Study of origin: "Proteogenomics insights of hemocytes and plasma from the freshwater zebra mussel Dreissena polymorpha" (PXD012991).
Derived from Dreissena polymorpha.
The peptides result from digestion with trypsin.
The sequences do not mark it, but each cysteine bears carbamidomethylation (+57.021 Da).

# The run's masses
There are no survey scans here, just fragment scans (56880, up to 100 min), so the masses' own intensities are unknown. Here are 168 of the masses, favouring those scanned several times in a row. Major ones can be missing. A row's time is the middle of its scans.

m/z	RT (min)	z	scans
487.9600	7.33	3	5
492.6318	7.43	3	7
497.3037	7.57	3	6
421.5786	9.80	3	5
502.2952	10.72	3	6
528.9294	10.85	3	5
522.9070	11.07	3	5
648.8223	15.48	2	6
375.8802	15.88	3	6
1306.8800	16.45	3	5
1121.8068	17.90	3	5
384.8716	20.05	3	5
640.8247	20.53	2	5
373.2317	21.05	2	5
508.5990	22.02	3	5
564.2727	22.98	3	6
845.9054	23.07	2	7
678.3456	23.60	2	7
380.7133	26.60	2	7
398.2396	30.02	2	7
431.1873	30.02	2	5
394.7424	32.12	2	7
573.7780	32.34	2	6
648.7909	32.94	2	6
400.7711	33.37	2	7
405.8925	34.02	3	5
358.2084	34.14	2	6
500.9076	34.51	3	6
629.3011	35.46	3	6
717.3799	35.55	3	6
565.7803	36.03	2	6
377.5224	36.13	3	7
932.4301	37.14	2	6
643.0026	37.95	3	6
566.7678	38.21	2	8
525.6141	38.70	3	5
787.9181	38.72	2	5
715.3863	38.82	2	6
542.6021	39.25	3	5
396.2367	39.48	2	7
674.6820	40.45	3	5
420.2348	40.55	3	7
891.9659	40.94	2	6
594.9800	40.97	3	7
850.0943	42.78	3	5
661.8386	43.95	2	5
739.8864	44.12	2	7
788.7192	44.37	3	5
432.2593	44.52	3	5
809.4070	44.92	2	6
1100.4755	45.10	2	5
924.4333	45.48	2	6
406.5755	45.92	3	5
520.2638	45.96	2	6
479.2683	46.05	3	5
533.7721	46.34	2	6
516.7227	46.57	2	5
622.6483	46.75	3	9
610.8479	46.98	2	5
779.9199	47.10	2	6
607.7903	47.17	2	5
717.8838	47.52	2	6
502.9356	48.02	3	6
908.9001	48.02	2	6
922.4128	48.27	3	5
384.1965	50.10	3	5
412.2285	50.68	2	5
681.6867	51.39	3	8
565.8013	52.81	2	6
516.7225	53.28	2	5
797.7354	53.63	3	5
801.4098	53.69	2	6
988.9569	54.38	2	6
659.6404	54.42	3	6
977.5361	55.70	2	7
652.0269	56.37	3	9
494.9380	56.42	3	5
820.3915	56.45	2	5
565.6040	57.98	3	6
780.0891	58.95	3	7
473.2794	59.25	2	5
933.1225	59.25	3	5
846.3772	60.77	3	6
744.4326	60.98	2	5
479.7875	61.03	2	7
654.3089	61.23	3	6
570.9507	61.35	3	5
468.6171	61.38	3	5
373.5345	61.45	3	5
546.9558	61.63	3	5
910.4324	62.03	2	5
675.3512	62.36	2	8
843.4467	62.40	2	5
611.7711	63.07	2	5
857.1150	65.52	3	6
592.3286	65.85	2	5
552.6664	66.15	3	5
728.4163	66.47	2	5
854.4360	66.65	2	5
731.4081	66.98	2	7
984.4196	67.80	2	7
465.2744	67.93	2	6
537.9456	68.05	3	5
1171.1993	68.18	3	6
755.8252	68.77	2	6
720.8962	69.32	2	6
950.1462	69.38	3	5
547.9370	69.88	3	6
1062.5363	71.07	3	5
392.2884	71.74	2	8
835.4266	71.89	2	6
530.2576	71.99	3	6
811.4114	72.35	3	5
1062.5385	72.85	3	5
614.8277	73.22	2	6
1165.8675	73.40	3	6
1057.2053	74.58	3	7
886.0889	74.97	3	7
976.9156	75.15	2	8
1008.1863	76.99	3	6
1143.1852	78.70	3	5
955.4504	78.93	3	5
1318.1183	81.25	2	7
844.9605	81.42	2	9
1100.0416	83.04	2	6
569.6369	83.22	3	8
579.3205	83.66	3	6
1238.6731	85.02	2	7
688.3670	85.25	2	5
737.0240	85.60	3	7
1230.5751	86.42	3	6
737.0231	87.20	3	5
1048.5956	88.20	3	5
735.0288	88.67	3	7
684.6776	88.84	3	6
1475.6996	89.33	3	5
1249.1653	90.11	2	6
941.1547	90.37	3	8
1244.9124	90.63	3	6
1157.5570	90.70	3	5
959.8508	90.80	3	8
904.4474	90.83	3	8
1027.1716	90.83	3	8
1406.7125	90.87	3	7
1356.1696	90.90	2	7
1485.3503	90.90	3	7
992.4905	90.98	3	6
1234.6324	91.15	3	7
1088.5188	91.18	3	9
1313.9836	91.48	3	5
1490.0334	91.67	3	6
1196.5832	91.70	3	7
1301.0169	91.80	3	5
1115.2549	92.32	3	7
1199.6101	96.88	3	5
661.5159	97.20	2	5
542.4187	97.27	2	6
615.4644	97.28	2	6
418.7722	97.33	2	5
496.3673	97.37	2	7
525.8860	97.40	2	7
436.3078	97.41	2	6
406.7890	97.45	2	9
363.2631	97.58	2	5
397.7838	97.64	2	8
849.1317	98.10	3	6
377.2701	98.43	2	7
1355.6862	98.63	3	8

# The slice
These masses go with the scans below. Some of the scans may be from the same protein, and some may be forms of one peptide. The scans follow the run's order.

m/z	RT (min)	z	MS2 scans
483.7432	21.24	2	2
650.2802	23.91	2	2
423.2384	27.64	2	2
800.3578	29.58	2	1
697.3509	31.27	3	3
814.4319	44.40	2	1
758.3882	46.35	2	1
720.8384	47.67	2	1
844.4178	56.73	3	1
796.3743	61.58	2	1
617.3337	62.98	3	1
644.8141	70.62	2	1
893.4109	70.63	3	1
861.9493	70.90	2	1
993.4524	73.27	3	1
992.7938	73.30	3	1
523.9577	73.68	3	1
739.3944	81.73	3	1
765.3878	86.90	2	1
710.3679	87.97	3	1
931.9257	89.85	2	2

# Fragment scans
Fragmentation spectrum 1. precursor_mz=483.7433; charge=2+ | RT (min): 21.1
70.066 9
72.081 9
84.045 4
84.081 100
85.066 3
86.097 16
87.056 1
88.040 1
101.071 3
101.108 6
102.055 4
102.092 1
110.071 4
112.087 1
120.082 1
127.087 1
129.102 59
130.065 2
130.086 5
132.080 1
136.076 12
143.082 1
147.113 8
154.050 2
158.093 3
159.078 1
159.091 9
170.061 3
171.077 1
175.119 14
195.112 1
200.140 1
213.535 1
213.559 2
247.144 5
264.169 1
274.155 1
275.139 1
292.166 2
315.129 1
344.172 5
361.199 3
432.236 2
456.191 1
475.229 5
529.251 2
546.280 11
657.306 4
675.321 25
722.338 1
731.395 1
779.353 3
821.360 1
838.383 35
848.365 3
Rank 1: KYENAWR
Probability: 99%
Close rivals: none close
Identified fragments: immonium E-H2O (84.045), immonium K-NH3 (84.081), immonium N (87.056), a1+ (101.108), immonium E (102.055), immonium R-NH3 (112.087), immonium Y (136.076), y1-NH3+ (158.093), immonium W (159.091), y1+ (175.119), a2+ (264.169), b2-H2O+ (274.155), b2-NH3+ (275.139), b2+ (292.166), internal-ENA (315.129), y2-NH3+ (344.172), y2+ (361.199), y3+ (432.236), parent-NH3++ (475.229), y4-NH3+ (529.251), y4+ (546.280), y5-H2O+ (657.306), y5+ (675.321), y6-NH3+ (821.360), y6+ (838.383)

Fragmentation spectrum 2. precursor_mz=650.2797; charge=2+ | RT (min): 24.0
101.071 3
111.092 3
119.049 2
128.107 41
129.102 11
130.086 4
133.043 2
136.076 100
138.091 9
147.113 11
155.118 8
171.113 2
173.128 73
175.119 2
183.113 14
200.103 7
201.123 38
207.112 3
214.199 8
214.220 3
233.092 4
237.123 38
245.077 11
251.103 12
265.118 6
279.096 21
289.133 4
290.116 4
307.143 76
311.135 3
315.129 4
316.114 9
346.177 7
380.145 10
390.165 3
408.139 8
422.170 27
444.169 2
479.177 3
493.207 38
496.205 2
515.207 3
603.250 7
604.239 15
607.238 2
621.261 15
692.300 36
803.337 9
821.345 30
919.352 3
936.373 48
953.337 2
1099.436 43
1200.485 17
Rank 1: VTYDEAQADCK
Probability: 99%
Close rivals: none close
Identified fragments: immonium Q (101.071), y1-H2O+ (129.102), y1-NH3+ (130.086), immonium C(cam) (133.043), immonium Y (136.076), y1+ (147.113), a2+ (173.128), b2-H2O+ (183.113), internal-AQ (200.103), b2+ (201.123), internal-TY-CO (237.123), internal-DE (245.077), internal-YD-CO (251.103), internal-TY (265.118), internal-YD (279.096), y2-H2O+ (289.133), y2-NH3+ (290.116), y2+ (307.143), y5++ (311.135), internal-QAD (315.129), internal-DEA (316.114), b3-H2O+ (346.177), internal-TYD (380.145), internal-YDE (408.139), y3+ (422.170), internal-DEAQ (444.169), internal-YDEA (479.177), y4+ (493.207), y5-H2O+ (603.250), y5-NH3+ (604.239), y5+ (621.261), y6+ (692.300), y7-H2O+ (803.337), y7+ (821.345), y8-NH3+ (919.352), y8+ (936.373), y9+ (1099.436), y10+ (1200.485)

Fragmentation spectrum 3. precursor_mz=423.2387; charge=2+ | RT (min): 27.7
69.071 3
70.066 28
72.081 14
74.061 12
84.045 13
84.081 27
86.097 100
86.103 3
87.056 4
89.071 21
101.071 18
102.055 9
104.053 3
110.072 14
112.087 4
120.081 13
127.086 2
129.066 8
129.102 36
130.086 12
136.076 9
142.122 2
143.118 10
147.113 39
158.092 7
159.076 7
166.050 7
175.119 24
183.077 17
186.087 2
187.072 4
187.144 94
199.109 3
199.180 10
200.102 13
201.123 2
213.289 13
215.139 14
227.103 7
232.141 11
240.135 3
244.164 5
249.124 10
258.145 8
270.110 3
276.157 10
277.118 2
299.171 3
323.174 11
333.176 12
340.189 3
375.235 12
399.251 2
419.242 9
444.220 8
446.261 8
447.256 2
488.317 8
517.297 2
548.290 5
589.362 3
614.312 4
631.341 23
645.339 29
Rank 1: TINALGEK
Probability: 99%
Close rivals: none close
Identified fragments: a1+ (74.061), immonium E-H2O (84.045), immonium K-NH3 (84.081), immonium L/I (86.097), immonium N (87.056), immonium E (102.055), y1-H2O+ (129.102), y1-NH3+ (130.086), y1+ (147.113), internal-NA-CO (158.092), internal-GE-CO (159.076), internal-NA (186.087), internal-GE (187.072), a2+ (187.144), b2+ (215.139), y2-H2O+ (258.145), y2+ (276.157), internal-INA (299.171), y3+ (333.176), y4+ (446.261), y5+ (517.297), y6-NH3+ (614.312), y6+ (631.341)

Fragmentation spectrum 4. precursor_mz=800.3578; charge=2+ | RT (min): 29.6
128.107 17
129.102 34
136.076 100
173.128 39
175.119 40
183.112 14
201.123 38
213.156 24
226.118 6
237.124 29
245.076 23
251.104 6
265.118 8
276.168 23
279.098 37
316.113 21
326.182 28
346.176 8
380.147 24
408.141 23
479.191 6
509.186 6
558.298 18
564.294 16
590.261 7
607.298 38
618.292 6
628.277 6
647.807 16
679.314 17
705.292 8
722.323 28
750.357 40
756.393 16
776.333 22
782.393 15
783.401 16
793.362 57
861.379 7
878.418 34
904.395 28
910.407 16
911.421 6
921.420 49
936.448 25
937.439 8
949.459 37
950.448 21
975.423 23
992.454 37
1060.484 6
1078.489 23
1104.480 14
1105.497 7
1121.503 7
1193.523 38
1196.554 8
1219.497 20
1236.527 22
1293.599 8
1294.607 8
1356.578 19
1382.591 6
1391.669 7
Compared with scan 2, this peptide measures about 300.16 Da heavier. Shared peaks include scan 2's b2+. Moved by the same mass: scan 2's y2+ to 607.298 (y4+ here), y3+ to 722.323 (y5+ here), y4+ to 793.362 (y6+ here), y5+ to 921.420 (y7+ here), y6+ to 992.454 (y8+ here).
Rank 1: VTYDEAQADCK[+43.0058]TR
Probability: 90%
Close rivals: none close
Identified fragments: immonium Y (136.076), a2+ (173.128), y1+ (175.119), b2-H2O+ (183.112), b2+ (201.123), internal-TY-CO (237.124), internal-DE (245.076), internal-YD-CO (251.104), internal-TY (265.118), y2+ (276.168), internal-YD (279.098), internal-DEA (316.113), b3-H2O+ (346.176), internal-TYD (380.147), internal-YDE (408.141), internal-TYDE (509.186), y4+ (607.298), y5-NH3+ (705.292), y5+ (722.323), y6-NH3+ (776.333), y6+ (793.362), y7-NH3+ (904.395), y7+ (921.420), y8+ (992.454), y9-NH3+ (1104.480), y9+ (1121.503), y10-NH3+ (1219.497), y10+ (1236.527)

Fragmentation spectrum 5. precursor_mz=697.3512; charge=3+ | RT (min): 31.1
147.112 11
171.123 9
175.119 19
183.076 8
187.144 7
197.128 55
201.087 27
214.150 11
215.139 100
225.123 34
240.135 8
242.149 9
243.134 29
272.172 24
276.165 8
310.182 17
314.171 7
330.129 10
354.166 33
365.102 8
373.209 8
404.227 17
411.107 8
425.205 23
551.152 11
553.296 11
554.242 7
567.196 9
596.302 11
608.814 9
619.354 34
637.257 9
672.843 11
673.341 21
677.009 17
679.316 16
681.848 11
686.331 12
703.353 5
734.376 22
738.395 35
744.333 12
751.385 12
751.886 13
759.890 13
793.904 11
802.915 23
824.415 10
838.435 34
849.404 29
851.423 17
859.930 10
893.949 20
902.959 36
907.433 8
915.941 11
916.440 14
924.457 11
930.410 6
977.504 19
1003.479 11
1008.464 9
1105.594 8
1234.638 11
Rank 1: no peptide assigned

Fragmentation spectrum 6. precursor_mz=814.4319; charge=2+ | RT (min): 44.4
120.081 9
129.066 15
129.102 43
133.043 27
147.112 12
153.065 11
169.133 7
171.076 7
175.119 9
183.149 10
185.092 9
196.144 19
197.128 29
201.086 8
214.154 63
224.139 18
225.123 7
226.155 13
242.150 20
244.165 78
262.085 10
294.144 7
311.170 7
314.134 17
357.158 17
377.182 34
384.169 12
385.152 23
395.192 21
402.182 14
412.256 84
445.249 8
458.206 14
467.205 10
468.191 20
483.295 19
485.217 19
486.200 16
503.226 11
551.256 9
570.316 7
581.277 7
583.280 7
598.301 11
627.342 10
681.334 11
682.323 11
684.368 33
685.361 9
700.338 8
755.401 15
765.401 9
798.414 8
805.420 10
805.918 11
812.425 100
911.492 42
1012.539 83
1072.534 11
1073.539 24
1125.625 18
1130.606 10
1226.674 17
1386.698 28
Rank 1: QICTITVGAGGSAPAPK
Probability: 90%
Close rivals: none close
Identified fragments: internal-GA (129.066), y1-H2O+ (129.102), immonium C(cam) (133.043), y1+ (147.112), a2+ (214.154), b2-H2O+ (224.139), b2-NH3+ (225.123), y2-H2O+ (226.155), b2+ (242.150), y2+ (244.165), internal-CT (262.085), b3-H2O+ (384.169), b3-NH3+ (385.152), b3+ (402.182), y4+ (412.256), y5+ (483.295), b4-H2O+ (485.217), b4-NH3+ (486.200), b4+ (503.226), y6+ (570.316), b5-H2O+ (598.301), y7+ (627.342), y8+ (684.368), b6-NH3+ (700.338), y9+ (755.401), b7-H2O+ (798.414), parent-H2O++ (805.420), parent-NH3++ (805.918), y10+ (812.425), y11+ (911.492), y12+ (1012.539), y13+ (1125.625), y14+ (1226.674), y15+ (1386.698)

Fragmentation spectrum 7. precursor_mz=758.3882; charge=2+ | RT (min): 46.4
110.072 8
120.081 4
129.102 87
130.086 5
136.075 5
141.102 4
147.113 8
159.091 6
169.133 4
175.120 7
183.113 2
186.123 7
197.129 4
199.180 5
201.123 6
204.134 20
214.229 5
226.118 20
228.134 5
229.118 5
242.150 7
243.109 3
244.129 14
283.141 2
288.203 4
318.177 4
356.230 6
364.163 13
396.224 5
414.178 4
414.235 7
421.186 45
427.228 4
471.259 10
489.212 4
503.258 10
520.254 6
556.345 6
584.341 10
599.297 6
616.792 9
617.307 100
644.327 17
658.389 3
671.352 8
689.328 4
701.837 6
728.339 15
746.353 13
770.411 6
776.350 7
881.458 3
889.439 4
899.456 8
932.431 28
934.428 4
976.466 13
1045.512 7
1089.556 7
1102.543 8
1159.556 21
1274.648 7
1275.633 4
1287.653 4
Rank 1: LDKGGLWEPVGCGK
Probability: 99%
Close rivals: none close
Identified fragments: y1-H2O+ (129.102), y1-NH3+ (130.086), y1+ (147.113), immonium W (159.091), internal-PV-CO (169.133), y2-H2O+ (186.123), internal-PV (197.129), a2+ (201.123), y2+ (204.134), internal-GGL (228.134), b2+ (229.118), internal-DK (244.129), internal-KGGL (356.230), y3+ (364.163), b4-H2O+ (396.224), internal-PVGC (414.178), b4+ (414.235), y4+ (421.186), b5+ (471.259), y5+ (520.254), a6+ (556.345), b6+ (584.341), y6+ (617.307), y12++ (644.327), y13++ (701.837), y7-H2O+ (728.339), y7+ (746.353), b7+ (770.411), b8-H2O+ (881.458), b8+ (899.456), y8+ (932.431), y9+ (1045.512), y10+ (1102.543), y11+ (1159.556), y12+ (1287.653)

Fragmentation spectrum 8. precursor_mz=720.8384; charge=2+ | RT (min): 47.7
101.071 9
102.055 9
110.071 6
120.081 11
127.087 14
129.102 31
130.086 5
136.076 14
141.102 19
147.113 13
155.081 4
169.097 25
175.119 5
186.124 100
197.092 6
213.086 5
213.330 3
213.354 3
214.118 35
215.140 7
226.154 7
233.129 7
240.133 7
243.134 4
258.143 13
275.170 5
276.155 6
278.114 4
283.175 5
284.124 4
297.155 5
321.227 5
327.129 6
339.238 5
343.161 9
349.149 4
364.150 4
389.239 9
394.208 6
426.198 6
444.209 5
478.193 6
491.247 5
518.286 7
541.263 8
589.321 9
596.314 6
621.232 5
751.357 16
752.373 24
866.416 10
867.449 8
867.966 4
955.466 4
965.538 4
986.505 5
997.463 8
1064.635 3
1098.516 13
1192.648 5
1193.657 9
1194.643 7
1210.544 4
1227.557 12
Rank 1: NVETMNYAEIEK
Probability: 99%
Close rivals: none close
Identified fragments: immonium E (102.055), y1-H2O+ (129.102), y1-NH3+ (130.086), immonium Y (136.076), y1+ (147.113), a2+ (186.124), b2-NH3+ (197.092), b2+ (214.118), internal-EI-CO (215.140), internal-EI (243.134), y2-H2O+ (258.143), y2+ (276.155), internal-NY (278.114), b3+ (343.161), internal-NYA (349.149), internal-YAE (364.150), y3+ (389.239), b4-H2O+ (426.198), b4+ (444.209), internal-NYAE (478.193), y4+ (518.286), y5+ (589.321), y7+ (866.416), y8+ (997.463), y9+ (1098.516), y10+ (1227.557)

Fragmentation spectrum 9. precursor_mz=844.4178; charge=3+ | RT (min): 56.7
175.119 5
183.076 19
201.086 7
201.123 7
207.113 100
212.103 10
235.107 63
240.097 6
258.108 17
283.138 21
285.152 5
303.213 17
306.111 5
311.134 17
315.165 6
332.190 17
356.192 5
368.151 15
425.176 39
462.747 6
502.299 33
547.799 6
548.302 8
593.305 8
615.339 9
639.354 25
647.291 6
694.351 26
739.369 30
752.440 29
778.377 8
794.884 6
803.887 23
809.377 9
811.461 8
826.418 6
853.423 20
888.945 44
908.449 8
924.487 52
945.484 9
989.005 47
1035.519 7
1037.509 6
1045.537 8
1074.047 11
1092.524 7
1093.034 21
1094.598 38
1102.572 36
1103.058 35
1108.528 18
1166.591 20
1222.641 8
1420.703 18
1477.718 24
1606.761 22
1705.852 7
Rank 1: SFLDTTTDKNDAGAGIGDLHGINAK
Probability: 90%
Close rivals: none close
Identified fragments: y2-NH3+ (201.123), a2+ (207.113), b2+ (235.107), internal-GIN (285.152), y3-NH3+ (315.165), y3+ (332.190), internal-GINA (356.192), y9++ (462.747), y5+ (502.299), y11++ (547.799), y11++ iso1 (548.302), y6+ (639.354), y7+ (752.440), y9+ (924.487), y22++ (1092.524), y11+ (1094.598), y13+ (1222.641)

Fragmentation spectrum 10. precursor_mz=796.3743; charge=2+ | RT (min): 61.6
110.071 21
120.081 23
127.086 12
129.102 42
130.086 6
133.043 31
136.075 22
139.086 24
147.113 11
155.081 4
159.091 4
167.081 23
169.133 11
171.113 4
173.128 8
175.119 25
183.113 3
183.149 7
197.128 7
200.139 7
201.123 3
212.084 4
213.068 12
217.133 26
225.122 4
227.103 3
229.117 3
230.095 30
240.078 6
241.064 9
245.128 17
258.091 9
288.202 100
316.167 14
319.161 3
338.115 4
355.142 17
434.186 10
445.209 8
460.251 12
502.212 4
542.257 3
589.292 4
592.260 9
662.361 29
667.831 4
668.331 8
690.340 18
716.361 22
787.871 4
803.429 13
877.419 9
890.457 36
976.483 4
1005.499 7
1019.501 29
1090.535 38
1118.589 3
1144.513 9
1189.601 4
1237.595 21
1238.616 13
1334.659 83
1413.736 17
Rank 1: CPPFAESITEGDIR
Probability: 99%
Close rivals: none close
Identified fragments: immonium F (120.081), a1+ (133.043), internal-SI-CO (173.128), y1+ (175.119), internal-SI-H2O (183.113), internal-SI (201.123), internal-PF-CO (217.133), internal-DI (229.117), a2+ (230.095), b2-H2O+ (240.078), internal-PF (245.128), b2+ (258.091), y2+ (288.202), internal-PFA (316.167), b3+ (355.142), internal-PFAE (445.209), y4+ (460.251), b4+ (502.212), internal-PPFAE (542.257), y5+ (589.292), y12++ (667.831), y6+ (690.340), y13++ (716.361), y7+ (803.429), y8+ (890.457), y9+ (1019.501), y10+ (1090.535), y11+ (1237.595), y12+ (1334.659)

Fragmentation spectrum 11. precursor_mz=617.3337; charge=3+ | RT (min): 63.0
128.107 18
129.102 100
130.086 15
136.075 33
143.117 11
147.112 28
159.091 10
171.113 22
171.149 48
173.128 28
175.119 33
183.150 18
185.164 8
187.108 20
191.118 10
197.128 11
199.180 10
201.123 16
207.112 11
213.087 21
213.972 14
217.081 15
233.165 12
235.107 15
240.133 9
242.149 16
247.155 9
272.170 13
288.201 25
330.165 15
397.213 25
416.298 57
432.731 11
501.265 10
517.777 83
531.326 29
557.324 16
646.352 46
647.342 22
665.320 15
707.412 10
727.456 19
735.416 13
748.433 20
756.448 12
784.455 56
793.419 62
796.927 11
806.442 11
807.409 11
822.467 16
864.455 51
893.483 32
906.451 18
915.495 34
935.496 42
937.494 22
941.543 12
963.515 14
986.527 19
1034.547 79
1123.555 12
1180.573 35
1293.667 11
Rank 1: KVSEILGGMAAFDDLRK
Probability: 99%
Close rivals: none close
Identified fragments: y1-H2O+ (129.102), y1-NH3+ (130.086), y1+ (147.112), internal-SEI (330.165), y6++ (397.213), y3+ (416.298), y7++ (432.731), y4+ (531.326), b5+ (557.324), y5+ (646.352), b8+ (784.455), y6+ (793.419), y7+ (864.455), b9+ (915.495), y8+ (935.496), b10+ (986.527), y10+ (1123.555), y11+ (1180.573), y12+ (1293.667)

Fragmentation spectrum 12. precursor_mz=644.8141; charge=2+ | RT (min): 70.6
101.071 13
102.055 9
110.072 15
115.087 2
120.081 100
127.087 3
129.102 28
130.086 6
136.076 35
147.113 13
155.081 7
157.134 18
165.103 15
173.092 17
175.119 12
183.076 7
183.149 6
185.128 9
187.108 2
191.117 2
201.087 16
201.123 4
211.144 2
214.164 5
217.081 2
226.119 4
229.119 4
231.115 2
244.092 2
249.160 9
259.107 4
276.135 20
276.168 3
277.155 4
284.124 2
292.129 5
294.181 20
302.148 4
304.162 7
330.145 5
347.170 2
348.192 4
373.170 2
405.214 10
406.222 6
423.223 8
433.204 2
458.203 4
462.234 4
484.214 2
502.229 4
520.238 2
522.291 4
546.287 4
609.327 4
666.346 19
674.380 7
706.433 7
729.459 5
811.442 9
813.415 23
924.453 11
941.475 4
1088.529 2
Rank 1: EAFQFGSVEFK
Probability: 99%
Close rivals: none close
Identified fragments: immonium Q (101.071), a1+ (102.055), immonium F (120.081), y1-H2O+ (129.102), y1-NH3+ (130.086), y1+ (147.113), a2+ (173.092), b2-H2O+ (183.076), internal-SV (187.108), b2+ (201.087), internal-VE-CO (201.123), internal-VE (229.119), internal-FQ (276.135), y2-H2O+ (276.168), y2-NH3+ (277.155), internal-FGS (292.129), y2+ (294.181), b3-H2O+ (330.145), internal-AFQ (347.170), internal-GSVE (373.170), y3-H2O+ (405.214), y3+ (423.223), b4-H2O+ (458.203), y8-H2O++ (462.234), y4+ (522.291), y5+ (609.327), y6+ (666.346), y7+ (813.415), y8-NH3+ (924.453), y8+ (941.475)

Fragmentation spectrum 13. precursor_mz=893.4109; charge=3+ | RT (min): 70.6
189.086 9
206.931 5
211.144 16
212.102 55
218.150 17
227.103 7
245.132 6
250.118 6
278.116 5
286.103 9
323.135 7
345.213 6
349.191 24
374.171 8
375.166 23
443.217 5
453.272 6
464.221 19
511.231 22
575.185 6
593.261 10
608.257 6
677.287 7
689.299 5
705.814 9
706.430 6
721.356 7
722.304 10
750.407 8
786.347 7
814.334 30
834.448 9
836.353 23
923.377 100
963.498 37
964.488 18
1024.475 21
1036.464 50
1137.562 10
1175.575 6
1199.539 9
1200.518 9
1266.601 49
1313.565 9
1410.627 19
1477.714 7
Rank 1: STDPFEHPIIEPNYLSNEEDMAK isolated at M+2
Probability: 99%
Close rivals: none close
Identified fragments: b2+ (189.086), internal-PI (211.144), internal-PN (212.102), y2+ (218.150), internal-EP (227.103), internal-NY-CO (250.118), internal-NY (278.116), b3-H2O+ (286.103), y3+ (349.191), internal-PFE (374.171), internal-PNY (375.166), internal-PIIE (453.272), y4+ (464.221), internal-PFEH (511.231), y5+ (593.261), b6+ (677.287), y12++ (705.814), y6+ (722.304), a7+ (786.347), b7+ (814.334), y7+ (836.353), y8+ (923.377), b9+ (1024.475), y9+ (1036.464), b10+ (1137.562), y10+ (1199.539), b11+ (1266.601), y11+ (1313.565), y12+ (1410.627), b13+ (1477.714)

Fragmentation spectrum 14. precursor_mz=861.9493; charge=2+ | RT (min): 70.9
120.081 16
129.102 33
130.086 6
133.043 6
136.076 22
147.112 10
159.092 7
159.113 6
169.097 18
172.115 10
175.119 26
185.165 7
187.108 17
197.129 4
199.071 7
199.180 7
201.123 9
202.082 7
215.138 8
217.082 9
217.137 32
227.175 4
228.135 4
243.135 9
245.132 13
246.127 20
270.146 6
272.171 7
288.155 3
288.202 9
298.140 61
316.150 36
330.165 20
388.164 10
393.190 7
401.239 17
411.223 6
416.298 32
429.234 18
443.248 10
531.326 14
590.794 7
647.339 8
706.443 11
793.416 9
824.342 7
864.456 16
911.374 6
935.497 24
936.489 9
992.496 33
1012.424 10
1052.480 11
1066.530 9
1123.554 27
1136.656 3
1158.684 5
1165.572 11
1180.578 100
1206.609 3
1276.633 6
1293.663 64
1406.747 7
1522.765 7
Rank 1: VSEILGGMAAFDDLRK isolated at M+1
Probability: 99%
Close rivals: none close
Identified fragments: immonium F (120.081), y1-H2O+ (129.102), y1-NH3+ (130.086), y1+ (147.112), a2+ (159.113), b2-H2O+ (169.097), b2+ (187.108), internal-SE-H2O (199.071), internal-IL-CO (199.180), internal-EI-CO (215.138), internal-SE (217.082), internal-IL (227.175), internal-LGG (228.135), internal-EI (243.135), a3+ (288.155), b3-H2O+ (298.140), b3+ (316.150), internal-SEI (330.165), a4+ (401.239), b4-H2O+ (411.223), y3+ (416.298), b4+ (429.234), internal-SEIL (443.248), y4+ (531.326), y11++ (590.794), y12++ (647.339), y6+ (793.416), y7+ (864.456), y8+ (935.497), y9+ (1066.530), y10+ (1123.554), y11+ (1180.578), y12-NH3+ (1276.633), y12+ (1293.663), y13+ (1406.747)

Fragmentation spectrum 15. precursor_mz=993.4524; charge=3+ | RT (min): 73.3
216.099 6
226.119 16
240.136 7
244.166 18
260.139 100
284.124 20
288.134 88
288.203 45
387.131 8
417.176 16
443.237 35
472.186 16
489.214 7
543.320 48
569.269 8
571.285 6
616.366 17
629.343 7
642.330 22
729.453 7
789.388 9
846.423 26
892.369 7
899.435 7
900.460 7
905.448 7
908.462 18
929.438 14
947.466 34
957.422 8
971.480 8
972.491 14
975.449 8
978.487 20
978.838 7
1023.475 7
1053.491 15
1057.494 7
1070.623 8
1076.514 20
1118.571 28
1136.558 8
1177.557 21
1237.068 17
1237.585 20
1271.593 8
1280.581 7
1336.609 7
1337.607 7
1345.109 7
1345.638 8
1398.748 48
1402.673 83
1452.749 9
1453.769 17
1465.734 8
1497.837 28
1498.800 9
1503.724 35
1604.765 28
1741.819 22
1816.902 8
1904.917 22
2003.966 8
Rank 1: TWESPADWVYHTTPQTETGFAQPNGR isolated at M+2
Probability: 99%
Close rivals: none close
Identified fragments: internal-PQ (226.119), a2+ (260.139), internal-PAD (284.124), b2+ (288.134), b3+ (417.176), y4+ (443.237), internal-PADWV (569.269), y5+ (571.285), y6+ (642.330), y7+ (789.388), y8+ (846.423), y9+ (947.466), y10+ (1076.514), y11+ (1177.557), y22++ (1237.068), y23-H2O++ (1271.593), y23++ (1280.581), y24-NH3++ (1336.609), y24++ (1345.109), y13+ (1402.673), y14+ (1503.724), y15+ (1604.765), y16+ (1741.819), y17+ (1904.917), y18+ (2003.966)

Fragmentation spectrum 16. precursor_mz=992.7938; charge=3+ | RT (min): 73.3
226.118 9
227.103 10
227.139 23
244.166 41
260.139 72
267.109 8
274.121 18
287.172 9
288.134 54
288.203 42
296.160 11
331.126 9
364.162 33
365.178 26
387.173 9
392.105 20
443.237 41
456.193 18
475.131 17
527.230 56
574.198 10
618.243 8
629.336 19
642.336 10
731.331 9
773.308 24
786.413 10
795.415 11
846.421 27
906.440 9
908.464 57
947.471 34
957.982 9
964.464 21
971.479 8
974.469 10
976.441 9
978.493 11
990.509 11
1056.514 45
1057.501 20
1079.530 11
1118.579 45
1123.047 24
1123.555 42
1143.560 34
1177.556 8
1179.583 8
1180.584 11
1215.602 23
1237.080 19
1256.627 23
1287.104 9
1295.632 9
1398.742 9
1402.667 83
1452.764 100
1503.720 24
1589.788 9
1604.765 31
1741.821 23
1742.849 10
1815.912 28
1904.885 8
Rank 1: TWESPADWVYHTTPQTETGFAQPNGR
Probability: 90%
Close rivals: none close
Identified fragments: a2+ (260.139), b2+ (288.134), y4+ (443.237), y6+ (642.336), y8+ (846.421), y9+ (947.471), y11+ (1177.556), y22++ (1237.080), y13+ (1402.667), y14+ (1503.720), y15+ (1604.765), y16+ (1741.821), y17+ (1904.885)

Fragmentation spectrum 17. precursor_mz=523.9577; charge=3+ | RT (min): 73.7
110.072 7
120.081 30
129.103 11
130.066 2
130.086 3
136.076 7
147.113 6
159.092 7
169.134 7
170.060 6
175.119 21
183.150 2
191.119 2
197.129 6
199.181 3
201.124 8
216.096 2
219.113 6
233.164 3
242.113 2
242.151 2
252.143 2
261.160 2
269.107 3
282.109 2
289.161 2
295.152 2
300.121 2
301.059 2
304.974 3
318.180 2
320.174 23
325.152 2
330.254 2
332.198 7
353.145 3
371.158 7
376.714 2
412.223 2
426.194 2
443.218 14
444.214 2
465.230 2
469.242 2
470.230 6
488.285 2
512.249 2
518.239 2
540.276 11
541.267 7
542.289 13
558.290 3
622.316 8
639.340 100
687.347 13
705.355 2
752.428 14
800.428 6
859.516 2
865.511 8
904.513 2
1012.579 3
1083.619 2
Rank 1: QSTAVAFLLPVMHR
Probability: 99%
Close rivals: none close
Identified fragments: immonium H (110.072), immonium F (120.081), internal-PV-CO (169.134), y1+ (175.119), internal-AF-CO (191.119), internal-PV (197.129), b2+ (216.096), internal-AF (219.113), internal-FL-CO (233.164), internal-AVA (242.151), internal-FL (261.160), internal-MH (269.107), y2-NH3+ (295.152), b3-NH3+ (300.121), internal-VAF (318.180), y5++ (320.174), internal-AFL (332.198), b4-NH3+ (371.158), y6++ (376.714), y3-NH3+ (426.194), y3+ (443.218), internal-PVMH (465.230), b5-H2O+ (469.242), b5-NH3+ (470.230), b6-H2O+ (540.276), b6-NH3+ (541.267), y4+ (542.289), b6+ (558.290), y5-NH3+ (622.316), y5+ (639.340), b7-H2O+ (687.347), b7+ (705.355), y6+ (752.428), b8-H2O+ (800.428), y7+ (865.511), y8+ (1012.579), y9+ (1083.619)

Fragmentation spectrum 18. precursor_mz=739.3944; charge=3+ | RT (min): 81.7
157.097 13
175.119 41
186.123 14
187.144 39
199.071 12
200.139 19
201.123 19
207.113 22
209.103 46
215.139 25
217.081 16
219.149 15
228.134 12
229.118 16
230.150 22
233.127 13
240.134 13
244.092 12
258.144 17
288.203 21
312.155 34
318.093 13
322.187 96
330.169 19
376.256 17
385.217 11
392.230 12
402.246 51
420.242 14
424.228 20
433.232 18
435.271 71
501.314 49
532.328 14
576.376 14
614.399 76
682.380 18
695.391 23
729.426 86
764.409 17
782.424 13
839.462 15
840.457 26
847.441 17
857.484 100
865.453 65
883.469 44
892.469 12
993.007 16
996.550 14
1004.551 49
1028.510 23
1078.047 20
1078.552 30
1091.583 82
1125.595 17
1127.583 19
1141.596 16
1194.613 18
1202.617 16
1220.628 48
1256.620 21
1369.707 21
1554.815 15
Rank 1: AHLLPYSTLESFQDLVNLR
Probability: 99%
Close rivals: none close
Identified fragments: y1+ (175.119), internal-TL-CO (187.144), internal-ES-H2O (199.071), internal-NL-CO (200.139), internal-DL-CO (201.123), b2+ (209.103), internal-TL (215.139), internal-ES (217.081), internal-NL (228.134), internal-DL (229.118), internal-QD (244.092), y2+ (288.203), b3+ (322.187), y3-NH3+ (385.217), y3+ (402.246), y7-H2O++ (420.242), b8-H2O++ (433.232), b4+ (435.271), y4+ (501.314), b5+ (532.328), y5+ (614.399), b6+ (695.391), y6+ (729.426), b7-H2O+ (764.409), b7+ (782.424), y7-NH3+ (840.457), y7+ (857.484), b8-H2O+ (865.453), b8+ (883.469), b9+ (996.550), y8+ (1004.551), y9+ (1091.583), b10+ (1125.595), b11-H2O+ (1194.613), y10-H2O+ (1202.617), y10+ (1220.628)

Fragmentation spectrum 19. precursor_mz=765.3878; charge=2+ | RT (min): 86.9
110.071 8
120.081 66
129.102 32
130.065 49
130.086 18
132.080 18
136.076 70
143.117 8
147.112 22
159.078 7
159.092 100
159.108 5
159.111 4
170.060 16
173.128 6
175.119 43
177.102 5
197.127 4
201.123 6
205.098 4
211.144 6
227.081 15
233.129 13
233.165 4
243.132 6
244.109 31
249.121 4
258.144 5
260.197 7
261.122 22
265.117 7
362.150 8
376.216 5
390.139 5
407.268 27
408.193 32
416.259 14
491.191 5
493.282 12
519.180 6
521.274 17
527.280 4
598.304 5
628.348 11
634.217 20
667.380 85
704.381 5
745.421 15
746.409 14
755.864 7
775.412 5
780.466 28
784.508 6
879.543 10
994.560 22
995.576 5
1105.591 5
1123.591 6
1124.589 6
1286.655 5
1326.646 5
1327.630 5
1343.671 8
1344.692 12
Rank 1: WGYEDVLPYFLK
Probability: 99%
Close rivals: none close
Identified fragments: immonium F (120.081), y1-H2O+ (129.102), y1-NH3+ (130.086), immonium Y (136.076), y1+ (147.112), immonium W (159.092), internal-LP (211.144), internal-PY-CO (233.129), b2+ (244.109), y2+ (260.197), internal-PY (261.122), y3+ (407.268), internal-PYF (408.193), internal-LPYF (521.274), y5+ (667.380), y6+ (780.466), y7+ (879.543), y8+ (994.560), y9-H2O+ (1105.591), y9+ (1123.591), y9+ iso1 (1124.589), y10+ (1286.655), y11-NH3+ (1326.646), y11+ (1343.671)

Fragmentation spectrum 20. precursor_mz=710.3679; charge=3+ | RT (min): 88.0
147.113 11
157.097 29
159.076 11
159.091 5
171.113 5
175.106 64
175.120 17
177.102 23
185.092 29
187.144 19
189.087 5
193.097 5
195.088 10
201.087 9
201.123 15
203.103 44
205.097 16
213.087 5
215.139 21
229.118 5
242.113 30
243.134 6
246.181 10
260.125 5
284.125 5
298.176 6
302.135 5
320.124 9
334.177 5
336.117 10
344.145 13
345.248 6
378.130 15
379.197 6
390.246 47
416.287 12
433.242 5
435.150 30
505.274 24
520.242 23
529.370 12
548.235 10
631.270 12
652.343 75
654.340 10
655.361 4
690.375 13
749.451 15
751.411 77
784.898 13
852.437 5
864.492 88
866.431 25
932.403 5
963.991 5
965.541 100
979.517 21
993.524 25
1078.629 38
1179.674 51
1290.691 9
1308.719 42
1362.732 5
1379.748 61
Rank 1: no confident match

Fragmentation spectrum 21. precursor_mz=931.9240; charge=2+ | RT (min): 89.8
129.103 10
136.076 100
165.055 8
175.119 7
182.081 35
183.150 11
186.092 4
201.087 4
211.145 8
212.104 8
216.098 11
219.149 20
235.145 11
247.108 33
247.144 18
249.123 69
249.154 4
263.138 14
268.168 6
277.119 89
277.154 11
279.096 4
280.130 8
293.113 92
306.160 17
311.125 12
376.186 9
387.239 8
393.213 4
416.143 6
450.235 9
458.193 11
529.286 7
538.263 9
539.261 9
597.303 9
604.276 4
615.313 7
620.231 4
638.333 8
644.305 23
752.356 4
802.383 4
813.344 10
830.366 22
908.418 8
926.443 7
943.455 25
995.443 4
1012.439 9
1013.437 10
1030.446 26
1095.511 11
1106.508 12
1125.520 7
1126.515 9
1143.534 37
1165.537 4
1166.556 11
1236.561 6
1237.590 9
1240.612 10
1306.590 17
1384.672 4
Rank 1: EAPLGFNDGEIYVFEY
Probability: 99%
Close rivals: none close
Identified fragments: immonium Y (136.076), y1+ (182.081), internal-PL-CO (183.150), b2+ (201.087), internal-PL (211.145), internal-VF-CO (219.149), internal-YV-CO (235.145), internal-VF (247.144), internal-FE-CO (249.123), internal-YV (263.138), internal-PLG (268.168), internal-FE (277.119), internal-IY (277.154), b3-H2O+ (280.130), y2-H2O+ (293.113), y2+ (311.125), internal-VFE (376.186), b4-H2O+ (393.213), internal-NDGE (416.143), b5-H2O+ (450.235), y3+ (458.193), b6-H2O+ (597.303), b6+ (615.313), internal-PLGFND (644.305), b10-H2O+ (1012.439), b10-H2O+ iso1 (1013.437), b10+ (1030.446), b11-H2O+ (1125.520), b11-NH3+ (1126.515), b11+ (1143.534), b12+ (1306.590)

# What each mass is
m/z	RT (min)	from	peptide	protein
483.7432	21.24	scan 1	KYENAWR	C-type lectin domain-containing protein (A0A9D4IMM0)
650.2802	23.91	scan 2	VTYDEAQADCK	C-type lectin domain-containing protein (A0A9D4IMM0)
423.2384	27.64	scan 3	TINALGEK	Dihydrolipoyllysine-residue succinyltransferase component of 2-oxoglutarate dehydrogenase complex, mitochondrial (A0A9D4R9Y1)
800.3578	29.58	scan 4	VTYDEAQADCK[+43.0058]TR	C-type lectin domain-containing protein (A0A9D4IMM0)
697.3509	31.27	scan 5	unknown	-
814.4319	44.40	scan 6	QICTITVGAGGSAPAPK	Dihydrolipoyllysine-residue succinyltransferase component of 2-oxoglutarate dehydrogenase complex, mitochondrial (A0A9D4R9Y1)
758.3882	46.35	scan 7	LDKGGLWEPVGCGK	C-type lectin domain-containing protein (A0A9D4IMM0)
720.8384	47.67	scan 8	NVETMNYAEIEK	Dihydrolipoyllysine-residue succinyltransferase component of 2-oxoglutarate dehydrogenase complex, mitochondrial (A0A9D4R9Y1)
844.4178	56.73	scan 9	SFLDTTTDKNDAGAGIGDLHGINAK	Glycosyl hydrolase family 13 catalytic domain-containing protein (A0A9D4R7K3)
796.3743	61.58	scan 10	CPPFAESITEGDIR	Dihydrolipoyllysine-residue succinyltransferase component of 2-oxoglutarate dehydrogenase complex, mitochondrial (A0A9D4R9Y1)
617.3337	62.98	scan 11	KVSEILGGMAAFDDLRK	Glycosyl hydrolase family 13 catalytic domain-containing protein (A0A9D4R7K3)
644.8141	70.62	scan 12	EAFQFGSVEFK	Glycosyl hydrolase family 13 catalytic domain-containing protein (A0A9D4R7K3)
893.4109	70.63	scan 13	STDPFEHPIIEPNYLSNEEDMAK isolated at M+2	Glucose-methanol-choline oxidoreductase N-terminal domain-containing protein (A0A9D4I752)
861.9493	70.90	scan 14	VSEILGGMAAFDDLRK isolated at M+1	Glycosyl hydrolase family 13 catalytic domain-containing protein (A0A9D4R7K3)
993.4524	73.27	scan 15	TWESPADWVYHTTPQTETGFAQPNGR isolated at M+2	Glucose-methanol-choline oxidoreductase N-terminal domain-containing protein (A0A9D4I752)
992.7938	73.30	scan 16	TWESPADWVYHTTPQTETGFAQPNGR	Glucose-methanol-choline oxidoreductase N-terminal domain-containing protein (A0A9D4I752)
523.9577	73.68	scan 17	QSTAVAFLLPVMHR	Glucose-methanol-choline oxidoreductase N-terminal domain-containing protein (A0A9D4I752)
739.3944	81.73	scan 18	AHLLPYSTLESFQDLVNLR	Glycosyl hydrolase family 13 catalytic domain-containing protein (A0A9D4R7K3)
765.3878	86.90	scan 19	WGYEDVLPYFLK	Glucose-methanol-choline oxidoreductase N-terminal domain-containing protein (A0A9D4I752)
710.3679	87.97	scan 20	unknown	-
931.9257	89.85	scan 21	EAPLGFNDGEIYVFEY	Glycosyl hydrolase family 13 catalytic domain-containing protein (A0A9D4R7K3)

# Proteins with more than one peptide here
- Scans 1, 2, 4 and 7: 4 peptides of C-type lectin domain-containing protein (DPMN_159138, A0A9D4IMM0). These scans cover residues 53-65, 100-106 and 133-146 of its 187 residues.
- Scans 3, 6, 8 and 10: 4 peptides of Dihydrolipoyllysine-residue succinyltransferase component of 2-oxoglutarate dehydrogenase complex, mitochondrial (DPMN_101285, A0A9D4R9Y1). These scans cover residues 84-97, 148-164 and 353-372 of its 472 residues.
- Scans 9, 11, 12, 14, 18 and 21: 6 peptides of Glycosyl hydrolase family 13 catalytic domain-containing protein (DPMN_099351, A0A9D4R7K3). These scans cover residues 121-145, 180-196, 519-537, 540-550 and 609-624 of its 624 residues.
- Scans 13, 15, 16, 17 and 19: 4 peptides of Glucose-methanol-choline oxidoreductase N-terminal domain-containing protein (DPMN_187058, A0A9D4I752). These scans cover residues 88-113, 154-165, 235-248 and 445-467 of its 600 residues.